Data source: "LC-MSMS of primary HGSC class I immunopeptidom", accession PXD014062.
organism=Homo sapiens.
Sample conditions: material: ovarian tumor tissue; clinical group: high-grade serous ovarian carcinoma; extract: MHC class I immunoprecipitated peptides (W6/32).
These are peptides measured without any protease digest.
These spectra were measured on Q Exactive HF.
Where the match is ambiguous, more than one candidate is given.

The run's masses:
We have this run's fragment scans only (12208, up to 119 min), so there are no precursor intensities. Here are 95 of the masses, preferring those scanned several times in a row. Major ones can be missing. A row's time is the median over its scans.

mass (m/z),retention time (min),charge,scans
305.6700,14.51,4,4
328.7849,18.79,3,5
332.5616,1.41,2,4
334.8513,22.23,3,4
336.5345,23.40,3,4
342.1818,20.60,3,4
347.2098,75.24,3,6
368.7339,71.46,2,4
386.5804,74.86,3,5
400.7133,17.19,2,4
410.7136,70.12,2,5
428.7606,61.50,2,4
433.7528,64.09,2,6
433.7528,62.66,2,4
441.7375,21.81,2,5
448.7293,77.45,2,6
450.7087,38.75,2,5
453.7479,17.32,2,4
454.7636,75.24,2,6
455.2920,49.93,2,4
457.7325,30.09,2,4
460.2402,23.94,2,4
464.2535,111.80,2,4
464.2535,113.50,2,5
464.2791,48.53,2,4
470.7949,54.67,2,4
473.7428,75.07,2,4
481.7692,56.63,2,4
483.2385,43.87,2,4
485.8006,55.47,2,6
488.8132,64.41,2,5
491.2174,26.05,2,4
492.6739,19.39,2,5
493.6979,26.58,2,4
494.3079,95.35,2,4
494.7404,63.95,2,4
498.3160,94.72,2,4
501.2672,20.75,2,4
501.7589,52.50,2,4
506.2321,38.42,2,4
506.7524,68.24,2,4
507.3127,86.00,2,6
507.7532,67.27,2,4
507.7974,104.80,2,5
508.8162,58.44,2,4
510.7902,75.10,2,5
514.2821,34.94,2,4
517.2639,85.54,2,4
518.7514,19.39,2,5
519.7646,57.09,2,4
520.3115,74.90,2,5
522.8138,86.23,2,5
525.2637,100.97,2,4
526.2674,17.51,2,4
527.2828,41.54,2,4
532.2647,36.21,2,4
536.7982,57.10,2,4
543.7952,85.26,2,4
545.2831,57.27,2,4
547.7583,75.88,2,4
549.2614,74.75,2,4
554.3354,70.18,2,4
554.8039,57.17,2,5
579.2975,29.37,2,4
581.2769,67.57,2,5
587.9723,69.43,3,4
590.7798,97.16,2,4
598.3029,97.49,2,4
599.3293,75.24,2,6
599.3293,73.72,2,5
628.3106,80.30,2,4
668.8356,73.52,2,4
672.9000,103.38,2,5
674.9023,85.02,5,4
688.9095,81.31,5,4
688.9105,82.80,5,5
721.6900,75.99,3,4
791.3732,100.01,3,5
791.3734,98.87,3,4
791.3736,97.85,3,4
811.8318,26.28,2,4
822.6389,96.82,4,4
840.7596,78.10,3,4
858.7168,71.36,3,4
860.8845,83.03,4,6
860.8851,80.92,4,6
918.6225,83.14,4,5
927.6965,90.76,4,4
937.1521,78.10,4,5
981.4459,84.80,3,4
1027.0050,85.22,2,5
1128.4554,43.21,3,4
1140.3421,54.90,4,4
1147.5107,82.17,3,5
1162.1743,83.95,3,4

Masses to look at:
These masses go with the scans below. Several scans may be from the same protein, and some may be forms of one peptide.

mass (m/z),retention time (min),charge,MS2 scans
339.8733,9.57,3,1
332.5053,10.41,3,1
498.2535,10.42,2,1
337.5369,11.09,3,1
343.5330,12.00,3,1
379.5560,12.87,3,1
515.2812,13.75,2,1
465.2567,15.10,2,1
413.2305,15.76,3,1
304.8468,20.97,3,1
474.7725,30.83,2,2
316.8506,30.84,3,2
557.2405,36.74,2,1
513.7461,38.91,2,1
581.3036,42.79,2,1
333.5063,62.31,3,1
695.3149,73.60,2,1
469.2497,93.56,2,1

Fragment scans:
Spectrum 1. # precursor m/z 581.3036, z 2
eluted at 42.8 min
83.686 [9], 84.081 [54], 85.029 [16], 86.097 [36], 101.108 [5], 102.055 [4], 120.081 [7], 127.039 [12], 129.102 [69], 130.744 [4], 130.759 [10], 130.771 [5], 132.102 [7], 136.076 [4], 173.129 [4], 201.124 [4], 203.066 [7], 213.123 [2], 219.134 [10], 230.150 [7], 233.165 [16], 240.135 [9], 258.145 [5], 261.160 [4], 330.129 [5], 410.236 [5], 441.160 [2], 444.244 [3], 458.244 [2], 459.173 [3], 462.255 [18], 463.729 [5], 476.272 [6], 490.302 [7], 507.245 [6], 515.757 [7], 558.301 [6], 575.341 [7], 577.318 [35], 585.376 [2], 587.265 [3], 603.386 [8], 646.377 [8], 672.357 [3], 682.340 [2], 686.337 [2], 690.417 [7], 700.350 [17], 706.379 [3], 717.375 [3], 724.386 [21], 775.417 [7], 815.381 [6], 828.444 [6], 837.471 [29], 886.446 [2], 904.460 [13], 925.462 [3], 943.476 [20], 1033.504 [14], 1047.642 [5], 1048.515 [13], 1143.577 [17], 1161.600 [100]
Assignments: imm. K-NH3 (84.08) | imm. L/I (86.10) | a1 (101.11) | imm. E (102.06) | y1 (132.10) | y2-H2O (201.12) | y2 (219.13) | a2 (230.15) | b2-H2O (240.14) | b2 (258.15) | EEA internal (330.13) | y4-H2O (444.24) | EEEA internal (459.17) | y4 (462.26) | b8-NH3 2+ (463.73) | b9-NH3 2+ (507.25) | b9 2+ (515.76) | y5 (575.34) | b5 (587.27) | y6 (646.38) | a6 (672.36) | b6-H2O (682.34) | b6 (700.35) | y7 (775.42) | b7 (828.44) | y8-H2O (886.45) | y8 (904.46) | b8-H2O (925.46) | b8 (943.48) | y9 (1033.50) | parent (1161.60)
Possible sequences: {"KEEEALKDSL": 0.99}

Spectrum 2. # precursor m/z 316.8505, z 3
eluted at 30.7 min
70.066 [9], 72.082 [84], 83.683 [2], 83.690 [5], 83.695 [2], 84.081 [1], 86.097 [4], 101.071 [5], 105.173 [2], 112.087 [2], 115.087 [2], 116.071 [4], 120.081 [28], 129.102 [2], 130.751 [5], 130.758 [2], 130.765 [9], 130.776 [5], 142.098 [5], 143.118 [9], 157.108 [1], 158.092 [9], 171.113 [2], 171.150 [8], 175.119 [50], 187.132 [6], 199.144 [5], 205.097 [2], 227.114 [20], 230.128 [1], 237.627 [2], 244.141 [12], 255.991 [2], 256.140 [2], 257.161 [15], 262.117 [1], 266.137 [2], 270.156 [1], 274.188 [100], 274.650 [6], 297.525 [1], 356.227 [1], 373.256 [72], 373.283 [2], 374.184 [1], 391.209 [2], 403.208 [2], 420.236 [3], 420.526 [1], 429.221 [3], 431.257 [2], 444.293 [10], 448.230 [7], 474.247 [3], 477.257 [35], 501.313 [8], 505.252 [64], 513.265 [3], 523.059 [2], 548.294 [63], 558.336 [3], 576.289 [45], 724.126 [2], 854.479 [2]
Assignments: imm. V (72.08) | imm. R-NH3 (112.09) | imm. F (120.08) | AV-CO internal (143.12) | y1-H2O (157.11) | y1-NH3 (158.09) | AV internal (171.11) | VV-CO internal (171.15) | y1 (175.12) | y3 2+ (187.13) | VV internal (199.14) | FG internal (205.10) | b2-NH3 (227.11) | b2 (244.14) | y2-NH3 (257.16) | FGG internal (262.12) | y2 (274.19) | y3-NH3 (356.23) | y3 (373.26) | b3-NH3 (374.18) | b3 (391.21) | a4 (420.24) | y8 2+ (431.26) | y4 (444.29) | b4 (448.23) | a5 (477.26) | y5 (501.31) | b5 (505.25) | a6 (548.29) | y6 (558.34) | b6 (576.29)
Possible sequences: {"SRFGGAVVR": 0.99}

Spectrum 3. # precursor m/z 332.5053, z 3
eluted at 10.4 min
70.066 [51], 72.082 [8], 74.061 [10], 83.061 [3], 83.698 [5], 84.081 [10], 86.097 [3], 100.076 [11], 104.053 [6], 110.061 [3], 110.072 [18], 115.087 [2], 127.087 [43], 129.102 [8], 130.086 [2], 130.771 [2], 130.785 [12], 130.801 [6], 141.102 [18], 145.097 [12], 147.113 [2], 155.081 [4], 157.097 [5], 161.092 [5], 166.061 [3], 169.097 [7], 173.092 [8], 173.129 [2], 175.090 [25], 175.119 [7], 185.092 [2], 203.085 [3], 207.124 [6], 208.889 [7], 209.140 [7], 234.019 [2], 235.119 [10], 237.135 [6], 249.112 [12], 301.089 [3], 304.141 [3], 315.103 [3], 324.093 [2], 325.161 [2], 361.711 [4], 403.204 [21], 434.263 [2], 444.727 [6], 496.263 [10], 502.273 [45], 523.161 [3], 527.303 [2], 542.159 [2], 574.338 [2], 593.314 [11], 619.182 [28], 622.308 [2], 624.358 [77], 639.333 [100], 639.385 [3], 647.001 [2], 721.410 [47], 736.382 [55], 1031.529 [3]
Assignments: imm. P (70.07) | imm. V (72.08) | imm. T (74.06) | imm. H (110.07) | a2 (145.10) | b2-H2O (155.08) | SP-CO internal (157.10) | b2 (173.09) | y1 (175.12) | SP internal (185.09) | PH-CO internal (207.12) | HV-CO internal (209.14) | PH internal (235.12) | HV internal (237.14) | y3 (403.20) | y4 (502.27) | y5-NH3 (622.31) | y5 (639.33) | y6 (736.38)
Possible sequences: {"ATSPHVNNR": 0.99}

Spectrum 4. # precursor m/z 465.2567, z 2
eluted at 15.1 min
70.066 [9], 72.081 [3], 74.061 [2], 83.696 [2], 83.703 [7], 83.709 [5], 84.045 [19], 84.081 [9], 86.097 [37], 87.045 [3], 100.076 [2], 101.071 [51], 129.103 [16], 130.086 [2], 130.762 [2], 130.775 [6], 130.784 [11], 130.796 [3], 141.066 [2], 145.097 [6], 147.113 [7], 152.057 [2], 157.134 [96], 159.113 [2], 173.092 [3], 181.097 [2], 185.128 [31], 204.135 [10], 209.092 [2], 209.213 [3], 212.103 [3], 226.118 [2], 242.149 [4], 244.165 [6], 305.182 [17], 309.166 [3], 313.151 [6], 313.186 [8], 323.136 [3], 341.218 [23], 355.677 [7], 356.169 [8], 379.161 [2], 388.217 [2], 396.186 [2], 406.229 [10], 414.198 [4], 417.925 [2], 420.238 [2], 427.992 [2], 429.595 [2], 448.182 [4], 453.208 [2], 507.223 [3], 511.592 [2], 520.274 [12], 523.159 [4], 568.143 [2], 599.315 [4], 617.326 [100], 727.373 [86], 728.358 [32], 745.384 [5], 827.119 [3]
Assignments: imm. P (70.07) | imm. T (74.06) | imm. Q-NH3 (84.05) | imm. K-NH3 (84.08) | imm. L/I (86.10) | imm. Q (101.07) | y1-H2O (129.10) | y1-NH3 (130.09) | y1 (147.11) | a2 (157.13) | b2 (185.13) | y2 (204.14) | PN internal (212.10) | QP internal (226.12) | IQ internal (242.15) | y3 (305.18) | y6 2+ (309.17) | PNT internal (313.15) | b3 (313.19) | y4-H2O (388.22) | y4 (406.23) | PNTT internal (414.20) | y5 (520.27) | y6-H2O (599.32) | y6 (617.33) | y7-H2O (727.37) | y7-NH3 (728.36) | y7 (745.38)
Possible sequences: {"AIQPNTTGK": 0.99}

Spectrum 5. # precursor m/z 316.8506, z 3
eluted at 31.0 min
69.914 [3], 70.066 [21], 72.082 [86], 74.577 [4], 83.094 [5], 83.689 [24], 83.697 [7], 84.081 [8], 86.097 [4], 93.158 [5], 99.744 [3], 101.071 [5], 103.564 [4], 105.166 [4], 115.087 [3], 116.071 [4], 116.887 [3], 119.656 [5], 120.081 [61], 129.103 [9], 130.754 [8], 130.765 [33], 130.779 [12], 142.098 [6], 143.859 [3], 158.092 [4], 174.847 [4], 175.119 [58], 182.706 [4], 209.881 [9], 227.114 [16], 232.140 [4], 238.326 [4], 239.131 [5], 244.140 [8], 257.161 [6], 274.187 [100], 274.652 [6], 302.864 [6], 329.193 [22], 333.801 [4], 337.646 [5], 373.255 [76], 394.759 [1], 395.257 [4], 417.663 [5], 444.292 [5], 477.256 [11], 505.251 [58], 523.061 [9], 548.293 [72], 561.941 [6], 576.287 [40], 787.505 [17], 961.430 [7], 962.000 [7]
Same precursor as scan 2 and at about the same time. The peaks in common include that scan's b2, b5, b6, y1, y2, y3 and y4.
Assignments: imm. V (72.08) | imm. F (120.08) | y1-NH3 (158.09) | y1 (175.12) | b2-NH3 (227.11) | b2 (244.14) | y2-NH3 (257.16) | y2 (274.19) | y3 (373.26) | y4 (444.29) | a5 (477.26) | b5 (505.25) | a6 (548.29) | b6 (576.29)
Possible sequences: {"SRFGGAVVR": 0.99}

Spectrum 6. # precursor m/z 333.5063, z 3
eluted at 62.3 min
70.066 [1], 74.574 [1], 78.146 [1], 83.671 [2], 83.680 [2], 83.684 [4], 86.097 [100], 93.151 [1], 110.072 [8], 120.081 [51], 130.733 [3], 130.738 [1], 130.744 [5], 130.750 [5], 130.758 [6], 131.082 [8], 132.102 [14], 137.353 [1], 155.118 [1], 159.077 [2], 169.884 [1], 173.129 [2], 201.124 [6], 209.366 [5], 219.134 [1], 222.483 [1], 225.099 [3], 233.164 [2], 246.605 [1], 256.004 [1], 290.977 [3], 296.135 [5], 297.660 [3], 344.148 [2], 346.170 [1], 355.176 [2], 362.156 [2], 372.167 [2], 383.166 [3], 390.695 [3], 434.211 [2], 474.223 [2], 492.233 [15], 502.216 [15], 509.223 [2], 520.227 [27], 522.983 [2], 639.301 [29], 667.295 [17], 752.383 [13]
Assignments: imm. L/I (86.10) | imm. H (110.07) | imm. F (120.08) | a2 (131.08) | y1 (132.10) | b2 (159.08) | y2-H2O (201.12) | y2 (219.13) | HS internal (225.10) | b3 (296.14) | HSH-H2O internal (344.15) | HSH internal (362.16) | SHF internal (372.17) | b4 (383.17) | b7 2+ (390.70) | b8 2+ (434.21) | a5 (492.23) | b5-H2O (502.22) | HSHF internal (509.22) | b5 (520.23) | a6 (639.30) | b6 (667.30)
Possible sequences: {"SAHSHFISL": 0.99}

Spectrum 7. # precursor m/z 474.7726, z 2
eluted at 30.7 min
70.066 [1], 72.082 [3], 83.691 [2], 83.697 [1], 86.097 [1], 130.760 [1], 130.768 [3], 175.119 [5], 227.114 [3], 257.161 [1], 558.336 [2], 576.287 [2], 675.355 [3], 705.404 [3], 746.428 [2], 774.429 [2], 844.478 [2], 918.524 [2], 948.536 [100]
Same neutral mass as scan 2, in a different charge state and at about the same time. The peaks in common include that scan's b6, y1 and y6.
Assignments: imm. V (72.08) | y1 (175.12) | b2-NH3 (227.11) | y2-NH3 (257.16) | y6 (558.34) | b6 (576.29) | b7 (675.36) | y7 (705.40) | a8 (746.43) | b8 (774.43) | y8-NH3 (844.48) | parent (948.54)
Possible sequences: {"SRFGGAVVR": 0.99}

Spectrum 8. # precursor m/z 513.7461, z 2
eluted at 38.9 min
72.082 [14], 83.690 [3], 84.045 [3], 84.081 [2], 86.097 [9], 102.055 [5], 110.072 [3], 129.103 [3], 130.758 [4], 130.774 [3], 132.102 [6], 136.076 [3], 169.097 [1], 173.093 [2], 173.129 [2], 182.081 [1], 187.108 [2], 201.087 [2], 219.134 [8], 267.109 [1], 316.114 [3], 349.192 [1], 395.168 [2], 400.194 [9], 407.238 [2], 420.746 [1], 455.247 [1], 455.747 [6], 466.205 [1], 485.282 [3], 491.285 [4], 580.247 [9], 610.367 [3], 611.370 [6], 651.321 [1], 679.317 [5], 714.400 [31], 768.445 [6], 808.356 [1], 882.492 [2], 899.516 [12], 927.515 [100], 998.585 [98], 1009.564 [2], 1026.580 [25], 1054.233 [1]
Assignments: imm. V (72.08) | imm. E-H2O (84.05) | imm. L/I (86.10) | imm. E (102.06) | imm. H (110.07) | y1 (132.10) | y2 (219.13) | b2 (267.11) | b3 (395.17) | b4 (466.21) | b5 (580.25) | a6 (651.32) | b6 (679.32) | b7 (808.36)
Possible sequences: {"HEQANVESL": 0.90}

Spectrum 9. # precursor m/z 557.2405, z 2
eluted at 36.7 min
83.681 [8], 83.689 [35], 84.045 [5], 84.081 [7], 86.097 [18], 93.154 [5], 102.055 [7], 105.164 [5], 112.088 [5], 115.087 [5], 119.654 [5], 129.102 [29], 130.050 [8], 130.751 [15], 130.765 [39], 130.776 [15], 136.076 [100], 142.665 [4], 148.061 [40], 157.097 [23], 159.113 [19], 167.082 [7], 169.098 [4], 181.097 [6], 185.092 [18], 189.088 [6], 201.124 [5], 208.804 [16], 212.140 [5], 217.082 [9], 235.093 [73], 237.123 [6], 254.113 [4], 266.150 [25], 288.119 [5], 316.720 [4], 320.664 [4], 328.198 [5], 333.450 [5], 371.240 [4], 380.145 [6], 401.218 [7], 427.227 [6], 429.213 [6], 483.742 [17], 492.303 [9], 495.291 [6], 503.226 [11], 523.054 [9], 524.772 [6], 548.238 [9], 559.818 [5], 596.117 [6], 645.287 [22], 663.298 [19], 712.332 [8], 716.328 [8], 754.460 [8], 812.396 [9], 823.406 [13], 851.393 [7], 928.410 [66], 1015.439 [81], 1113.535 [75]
Assignments: imm. E-H2O (84.05) | imm. E (102.06) | y1-H2O (130.05) | imm. Y (136.08) | y1 (148.06) | y2-H2O (217.08) | y2 (235.09) | a2 (237.12) | APP internal (266.15) | TDA internal (288.12) | b3 (380.15) | PPAY internal (429.21) | b5 (548.24) | b6 (645.29) | y6 (663.30) | b7 (716.33)
Possible sequences: {"YTDAPPAYSE": 0.99}

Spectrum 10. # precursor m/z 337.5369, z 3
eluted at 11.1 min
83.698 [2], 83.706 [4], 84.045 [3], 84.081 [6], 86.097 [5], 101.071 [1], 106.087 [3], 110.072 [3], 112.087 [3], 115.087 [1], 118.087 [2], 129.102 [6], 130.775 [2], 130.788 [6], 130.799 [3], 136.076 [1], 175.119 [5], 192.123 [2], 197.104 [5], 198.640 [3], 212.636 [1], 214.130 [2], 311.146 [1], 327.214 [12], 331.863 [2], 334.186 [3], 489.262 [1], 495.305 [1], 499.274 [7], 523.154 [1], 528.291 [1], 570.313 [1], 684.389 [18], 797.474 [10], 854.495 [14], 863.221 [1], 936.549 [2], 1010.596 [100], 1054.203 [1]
Assignments: imm. Q-NH3 (84.05) | imm. L/I (86.10) | imm. Q (101.07) | imm. R-NH3 (112.09) | y1 (175.12) | b2-NH3 (197.10) | b4 2+ (212.64) | b2 (214.13) | b3 (327.21) | parent-NH3 3+ (331.86) | y6-NH3 2+ (334.19) | b5 (495.31) | y4-NH3 (499.27) | y5-NH3 (570.31) | y6 (684.39) | y7 (797.47) | y8-NH3 (936.55) | parent (1010.60)
Possible sequences: {"GRLPAGQRR": 0.99}

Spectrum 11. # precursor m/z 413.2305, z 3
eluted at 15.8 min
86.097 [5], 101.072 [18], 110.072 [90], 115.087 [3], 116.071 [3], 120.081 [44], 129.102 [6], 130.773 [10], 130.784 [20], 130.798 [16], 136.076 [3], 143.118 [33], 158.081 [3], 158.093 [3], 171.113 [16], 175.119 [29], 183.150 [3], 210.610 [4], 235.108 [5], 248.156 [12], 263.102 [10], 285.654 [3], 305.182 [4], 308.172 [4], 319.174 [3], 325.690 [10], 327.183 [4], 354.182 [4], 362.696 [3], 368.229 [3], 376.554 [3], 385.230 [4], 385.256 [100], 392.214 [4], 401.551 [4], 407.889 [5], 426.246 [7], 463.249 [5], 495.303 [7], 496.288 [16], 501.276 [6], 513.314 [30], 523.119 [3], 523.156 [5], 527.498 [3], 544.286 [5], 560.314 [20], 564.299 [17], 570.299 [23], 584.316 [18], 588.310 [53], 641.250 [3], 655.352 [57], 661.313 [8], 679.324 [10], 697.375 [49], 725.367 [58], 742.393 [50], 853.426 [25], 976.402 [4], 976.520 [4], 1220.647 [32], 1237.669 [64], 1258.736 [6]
Assignments: imm. L/I (86.10) | imm. Q (101.07) | imm. H (110.07) | LG-CO internal (143.12) | y1-NH3 (158.09) | LG internal (171.11) | y1 (175.12) | b6-H2O 2+ (285.65) | y5 2+ (325.69) | b7-H2O 2+ (354.18) | y3-NH3 (368.23) | y3 (385.26) | b4-H2O (426.25) | y4-H2O (495.30) | y4-NH3 (496.29) | b5 (501.28) | y4 (513.31) | a6 (560.31) | b6-H2O (570.30) | b6 (588.31) | a7 (697.38) | b7 (725.37) | b8 (853.43) | parent (1237.67)
Possible sequences: {"RSSLGSHQLPR": 0.98}

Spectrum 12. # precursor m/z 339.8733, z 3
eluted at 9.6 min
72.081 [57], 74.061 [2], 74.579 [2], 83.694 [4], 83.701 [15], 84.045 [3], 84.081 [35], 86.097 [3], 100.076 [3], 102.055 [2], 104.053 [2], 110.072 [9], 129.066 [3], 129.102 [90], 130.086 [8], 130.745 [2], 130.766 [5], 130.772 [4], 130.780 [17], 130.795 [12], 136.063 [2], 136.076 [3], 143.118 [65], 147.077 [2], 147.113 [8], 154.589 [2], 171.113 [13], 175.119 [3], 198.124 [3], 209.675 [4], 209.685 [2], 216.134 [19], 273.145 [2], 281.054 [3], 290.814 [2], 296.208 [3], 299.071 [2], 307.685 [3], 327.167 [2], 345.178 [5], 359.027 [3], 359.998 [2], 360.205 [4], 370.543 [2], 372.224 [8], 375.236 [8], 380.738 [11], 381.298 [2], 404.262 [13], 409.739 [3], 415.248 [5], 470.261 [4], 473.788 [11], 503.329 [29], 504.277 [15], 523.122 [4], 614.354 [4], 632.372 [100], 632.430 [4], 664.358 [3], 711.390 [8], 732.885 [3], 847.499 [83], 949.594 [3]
Assignments: imm. V (72.08) | y1 2+ (74.06) | imm. E-H2O (84.05) | imm. K-NH3 (84.08) | imm. E (102.06) | y1-H2O (129.10) | y1-NH3 (130.09) | a2 (143.12) | y1 (147.11) | b2 (171.11) | SK-H2O internal (198.12) | SK internal (216.13) | SKE-H2O internal (327.17) | SKE internal (345.18) | y6-NH3 2+ (372.22) | y6 2+ (380.74) | y3 (404.26) | y7-H2O 2+ (415.25) | y8 2+ (473.79) | y4 (503.33) | b6 (614.35) | y5 (632.37) | y7 (847.50)
Possible sequences: {"AVSKEVTRK": 0.99}

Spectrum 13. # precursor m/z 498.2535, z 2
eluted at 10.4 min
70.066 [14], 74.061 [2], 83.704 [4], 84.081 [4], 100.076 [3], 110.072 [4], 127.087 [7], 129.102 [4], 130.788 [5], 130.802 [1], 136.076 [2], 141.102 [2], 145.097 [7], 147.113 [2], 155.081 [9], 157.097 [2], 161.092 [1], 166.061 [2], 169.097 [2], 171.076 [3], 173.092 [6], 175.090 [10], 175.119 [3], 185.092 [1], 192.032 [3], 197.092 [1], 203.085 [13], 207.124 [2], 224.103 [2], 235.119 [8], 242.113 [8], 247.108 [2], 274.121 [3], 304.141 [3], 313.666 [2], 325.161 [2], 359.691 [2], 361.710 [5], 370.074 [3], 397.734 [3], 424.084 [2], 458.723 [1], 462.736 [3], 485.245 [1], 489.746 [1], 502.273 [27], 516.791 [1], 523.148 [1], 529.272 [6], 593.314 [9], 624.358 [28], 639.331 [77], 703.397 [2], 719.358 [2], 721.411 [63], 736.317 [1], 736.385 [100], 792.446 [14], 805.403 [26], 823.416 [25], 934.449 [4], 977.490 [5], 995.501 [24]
Same neutral mass as scan 3, at another charge and at about the same time. Shared peaks include scan 3's b2, y1, y4, y5 and y6.
Assignments: imm. P (70.07) | imm. T (74.06) | imm. H (110.07) | a2 (145.10) | b2-H2O (155.08) | SP-CO internal (157.10) | b2 (173.09) | y1 (175.12) | SP internal (185.09) | PH-CO internal (207.12) | PH internal (235.12) | b3-H2O (242.11) | y8 2+ (462.74) | y4-NH3 (485.25) | parent-NH3 2+ (489.75) | y4 (502.27) | y5 (639.33) | y6-NH3 (719.36) | y6 (736.39) | y7-H2O (805.40) | y7 (823.42) | parent (995.50)
Possible sequences: {"ATSPHVNNR": 0.99}

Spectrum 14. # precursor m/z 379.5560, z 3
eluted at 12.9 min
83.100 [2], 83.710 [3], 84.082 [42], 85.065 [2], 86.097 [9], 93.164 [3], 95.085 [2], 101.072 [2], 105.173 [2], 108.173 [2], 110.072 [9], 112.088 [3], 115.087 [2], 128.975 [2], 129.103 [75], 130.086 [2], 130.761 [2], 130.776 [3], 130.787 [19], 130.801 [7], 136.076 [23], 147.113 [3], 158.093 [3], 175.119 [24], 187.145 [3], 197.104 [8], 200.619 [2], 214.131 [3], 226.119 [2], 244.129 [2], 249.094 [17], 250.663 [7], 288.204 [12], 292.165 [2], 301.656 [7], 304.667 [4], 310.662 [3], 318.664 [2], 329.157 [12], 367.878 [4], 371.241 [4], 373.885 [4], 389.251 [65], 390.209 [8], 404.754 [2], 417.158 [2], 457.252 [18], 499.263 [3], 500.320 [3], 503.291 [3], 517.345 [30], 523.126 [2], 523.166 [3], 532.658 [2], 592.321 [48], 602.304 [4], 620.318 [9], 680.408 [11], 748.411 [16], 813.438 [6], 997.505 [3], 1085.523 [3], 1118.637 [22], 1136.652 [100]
Assignments: imm. K-NH3 (84.08) | imm. L/I (86.10) | imm. R-NH3 (112.09) | imm. Y (136.08) | y1-NH3 (158.09) | y1 (175.12) | b2-NH3 (197.10) | b2 (214.13) | y4-NH3 2+ (250.66) | y2 (288.20) | b5-H2O 2+ (301.66) | b5 2+ (310.66) | b3 (329.16) | y3-H2O (371.24) | y3 (389.25) | y6 2+ (404.75) | b4 (457.25) | y4-NH3 (500.32) | y4 (517.35) | a5 (592.32) | b5-H2O (602.30) | b5 (620.32) | y5 (680.41) | b6 (748.41) | parent (1136.65)
Possible sequences: {"GRDKYKTLR": 0.99}

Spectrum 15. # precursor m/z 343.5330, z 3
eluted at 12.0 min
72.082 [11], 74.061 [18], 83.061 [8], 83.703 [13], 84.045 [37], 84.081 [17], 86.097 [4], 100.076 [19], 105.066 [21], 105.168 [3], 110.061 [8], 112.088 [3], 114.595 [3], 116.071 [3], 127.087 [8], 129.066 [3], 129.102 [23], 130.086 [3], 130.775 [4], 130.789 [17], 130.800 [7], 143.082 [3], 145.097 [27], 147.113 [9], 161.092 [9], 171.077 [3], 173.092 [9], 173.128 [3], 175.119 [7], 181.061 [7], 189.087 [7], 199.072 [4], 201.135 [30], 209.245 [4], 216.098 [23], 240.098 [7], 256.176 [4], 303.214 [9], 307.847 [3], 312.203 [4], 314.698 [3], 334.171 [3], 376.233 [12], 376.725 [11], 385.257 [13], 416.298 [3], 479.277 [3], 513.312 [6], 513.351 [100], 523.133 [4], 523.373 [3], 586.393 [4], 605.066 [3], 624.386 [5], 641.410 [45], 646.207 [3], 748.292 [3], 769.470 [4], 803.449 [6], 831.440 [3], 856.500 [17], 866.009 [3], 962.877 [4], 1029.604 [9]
Assignments: y1 2+ (74.06) | imm. Q-NH3 (84.05) | imm. K-NH3 (84.08) | imm. L/I (86.10) | imm. R-NH3 (112.09) | y1-H2O (129.10) | y1-NH3 (130.09) | a2 (145.10) | y1 (147.11) | b2 (173.09) | y2 (303.21) | y6-NH3 2+ (376.73) | y3 (416.30) | y8 2+ (479.28) | y4 (513.35) | y5-NH3 (624.39) | y5 (641.41) | y6 (769.47) | y7 (856.50)
Possible sequences: {"ATSQQPLRK": 0.99}

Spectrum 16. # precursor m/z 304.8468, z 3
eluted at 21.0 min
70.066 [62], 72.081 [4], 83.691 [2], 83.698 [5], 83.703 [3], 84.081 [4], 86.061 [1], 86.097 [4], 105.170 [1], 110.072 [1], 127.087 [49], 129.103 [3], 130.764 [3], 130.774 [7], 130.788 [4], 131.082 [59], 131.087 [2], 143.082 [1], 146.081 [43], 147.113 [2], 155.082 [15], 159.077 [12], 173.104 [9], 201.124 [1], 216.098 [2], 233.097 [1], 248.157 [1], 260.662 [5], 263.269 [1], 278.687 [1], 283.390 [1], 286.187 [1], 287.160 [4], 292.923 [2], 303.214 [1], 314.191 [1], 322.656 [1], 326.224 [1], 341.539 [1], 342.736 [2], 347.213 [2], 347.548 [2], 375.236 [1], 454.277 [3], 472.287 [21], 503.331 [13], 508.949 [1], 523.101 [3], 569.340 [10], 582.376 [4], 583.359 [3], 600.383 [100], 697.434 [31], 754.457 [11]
Assignments: imm. P (70.07) | imm. K-NH3 (84.08) | imm. L/I (86.10) | GP-CO internal (127.09) | y1-H2O (129.10) | a2 (131.08) | y1 (147.11) | GP internal (155.08) | b2 (159.08) | SL internal (201.12) | b3 (216.10) | y2-NH3 (286.19) | y2 (303.21) | PSLR internal (454.28) | y4 (503.33) | y5-H2O (582.38) | y5-NH3 (583.36) | y5 (600.38) | y6 (697.43) | y7 (754.46)
Possible sequences: {"SAGPPSLRK": 0.99}

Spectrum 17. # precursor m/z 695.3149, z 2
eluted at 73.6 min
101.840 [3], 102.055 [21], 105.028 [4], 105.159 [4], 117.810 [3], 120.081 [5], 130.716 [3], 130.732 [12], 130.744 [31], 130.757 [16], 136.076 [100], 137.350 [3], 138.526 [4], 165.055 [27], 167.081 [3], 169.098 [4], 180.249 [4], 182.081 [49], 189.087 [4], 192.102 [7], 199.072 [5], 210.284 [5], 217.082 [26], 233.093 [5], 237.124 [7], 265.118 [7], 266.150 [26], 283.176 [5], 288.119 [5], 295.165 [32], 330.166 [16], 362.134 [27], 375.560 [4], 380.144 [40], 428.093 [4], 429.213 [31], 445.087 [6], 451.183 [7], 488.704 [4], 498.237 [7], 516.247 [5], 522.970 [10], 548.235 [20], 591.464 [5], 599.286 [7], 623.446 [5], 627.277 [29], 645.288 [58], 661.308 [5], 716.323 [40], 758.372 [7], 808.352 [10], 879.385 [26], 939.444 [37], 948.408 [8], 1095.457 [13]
Against scan 9, the neutral mass is about 276.15 Da heavier. The peaks in common include scan 9's b3, b5, b6 and b7. Moved by the same mass: that scan's y6 to 939.44 (y8 here).
Assignments: imm. E (102.06) | imm. Y (136.08) | AP internal (169.10) | y1 (182.08) | TD-CO internal (189.09) | TD-H2O internal (199.07) | TD internal (217.08) | a2 (237.12) | b2 (265.12) | APP internal (266.15) | TDA internal (288.12) | y2 (295.17) | SEL internal (330.17) | b3-H2O (362.13) | b3 (380.14) | PPAY internal (429.21) | b4 (451.18) | PPAYS internal (516.25) | b5 (548.24) | b6-H2O (627.28) | b6 (645.29) | b7 (716.32) | b8 (879.39) | y8 (939.44) | b9-H2O (948.41) | b10 (1095.46)
Possible sequences: {"YTDAPPAYSELY": 0.99}

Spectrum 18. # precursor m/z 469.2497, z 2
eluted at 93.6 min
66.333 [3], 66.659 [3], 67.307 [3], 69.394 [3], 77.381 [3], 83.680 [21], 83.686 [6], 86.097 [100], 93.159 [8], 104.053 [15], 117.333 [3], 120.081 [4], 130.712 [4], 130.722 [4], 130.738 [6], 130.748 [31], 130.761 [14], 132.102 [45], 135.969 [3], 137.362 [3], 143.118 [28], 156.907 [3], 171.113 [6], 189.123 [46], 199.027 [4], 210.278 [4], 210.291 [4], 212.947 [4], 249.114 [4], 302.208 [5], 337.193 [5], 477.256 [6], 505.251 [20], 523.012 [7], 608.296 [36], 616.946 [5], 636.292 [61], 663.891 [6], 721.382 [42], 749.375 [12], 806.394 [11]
Assignments: imm. L/I (86.10) | imm. M (104.05) | imm. F (120.08) | y1 (132.10) | y2-H2O (171.11) | y2 (189.12) | y3 (302.21) | a5 (477.26) | b5 (505.25) | a6 (608.30) | b6 (636.29) | a7 (721.38) | b7 (749.38) | b8 (806.39)
Possible sequences: {"GRGSFMLGL": 0.99}

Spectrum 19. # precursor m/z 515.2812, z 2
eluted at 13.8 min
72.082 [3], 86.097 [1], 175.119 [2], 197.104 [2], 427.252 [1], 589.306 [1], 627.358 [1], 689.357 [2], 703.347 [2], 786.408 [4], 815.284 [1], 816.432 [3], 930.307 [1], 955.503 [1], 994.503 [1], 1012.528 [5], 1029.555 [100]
Assignments: imm. V (72.08) | imm. L/I (86.10) | y1 (175.12) | b2-NH3 (197.10) | y5 (589.31) | b6 (627.36) | y6 (703.35) | y7 (816.43) | y8-NH3 (955.50) | parent (1029.56)
Possible sequences: {"GRLNSVNNR": 0.90}

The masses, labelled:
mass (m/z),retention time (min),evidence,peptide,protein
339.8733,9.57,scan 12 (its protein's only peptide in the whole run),AVSKEVTRK,SSR3 (rests on one peptide)
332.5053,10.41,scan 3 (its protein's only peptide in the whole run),ATSPHVNNR,MEGF10 (rests on one peptide)
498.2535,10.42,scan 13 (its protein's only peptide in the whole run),ATSPHVNNR,MEGF10 (rests on one peptide)
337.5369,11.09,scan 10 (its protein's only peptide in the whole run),GRLPAGQRR,URGCP (rests on one peptide)
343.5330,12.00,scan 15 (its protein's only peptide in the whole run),ATSQQPLRK,SEPTIN8 (rests on one peptide)
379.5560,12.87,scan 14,GRDKYKTLR,EZR (or a close relative)
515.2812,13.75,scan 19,GRLNSVNNR,INTS13
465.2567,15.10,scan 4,AIQPNTTGK,EZR (or a close relative)
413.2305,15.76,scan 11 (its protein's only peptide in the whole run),RSSLGSHQLPR,BAG3 (rests on one peptide)
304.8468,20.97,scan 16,SAGPPSLRK,ZMYM4
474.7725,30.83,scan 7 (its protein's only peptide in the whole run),SRFGGAVVR,VEGFA (rests on one peptide)
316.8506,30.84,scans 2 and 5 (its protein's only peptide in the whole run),SRFGGAVVR,VEGFA (rests on one peptide)
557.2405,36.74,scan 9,YTDAPPAYSE,DAZAP2
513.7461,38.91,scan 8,HEQANVESL,DNTTIP2
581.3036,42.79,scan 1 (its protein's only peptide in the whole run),KEEEALKDSL,VDR (rests on one peptide)
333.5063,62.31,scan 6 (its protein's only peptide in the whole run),SAHSHFISL,ARID2 (rests on one peptide)
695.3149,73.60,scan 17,YTDAPPAYSELY,DAZAP2
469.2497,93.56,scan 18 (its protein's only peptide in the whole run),GRGSFMLGL,COPS5 (rests on one peptide)

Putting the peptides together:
- Scans 4 and 14: 2 peptides of Ezrin (EZR, P15311). These scans cover residues 19-27 and 561-569 of its 586 residues. Each could also come from a close relative.
- Scans 9 and 17: 2 peptides of DAZ-associated protein 2 (DAZAP2, Q15038). These scans cover residues 35-46 of its 168 residues.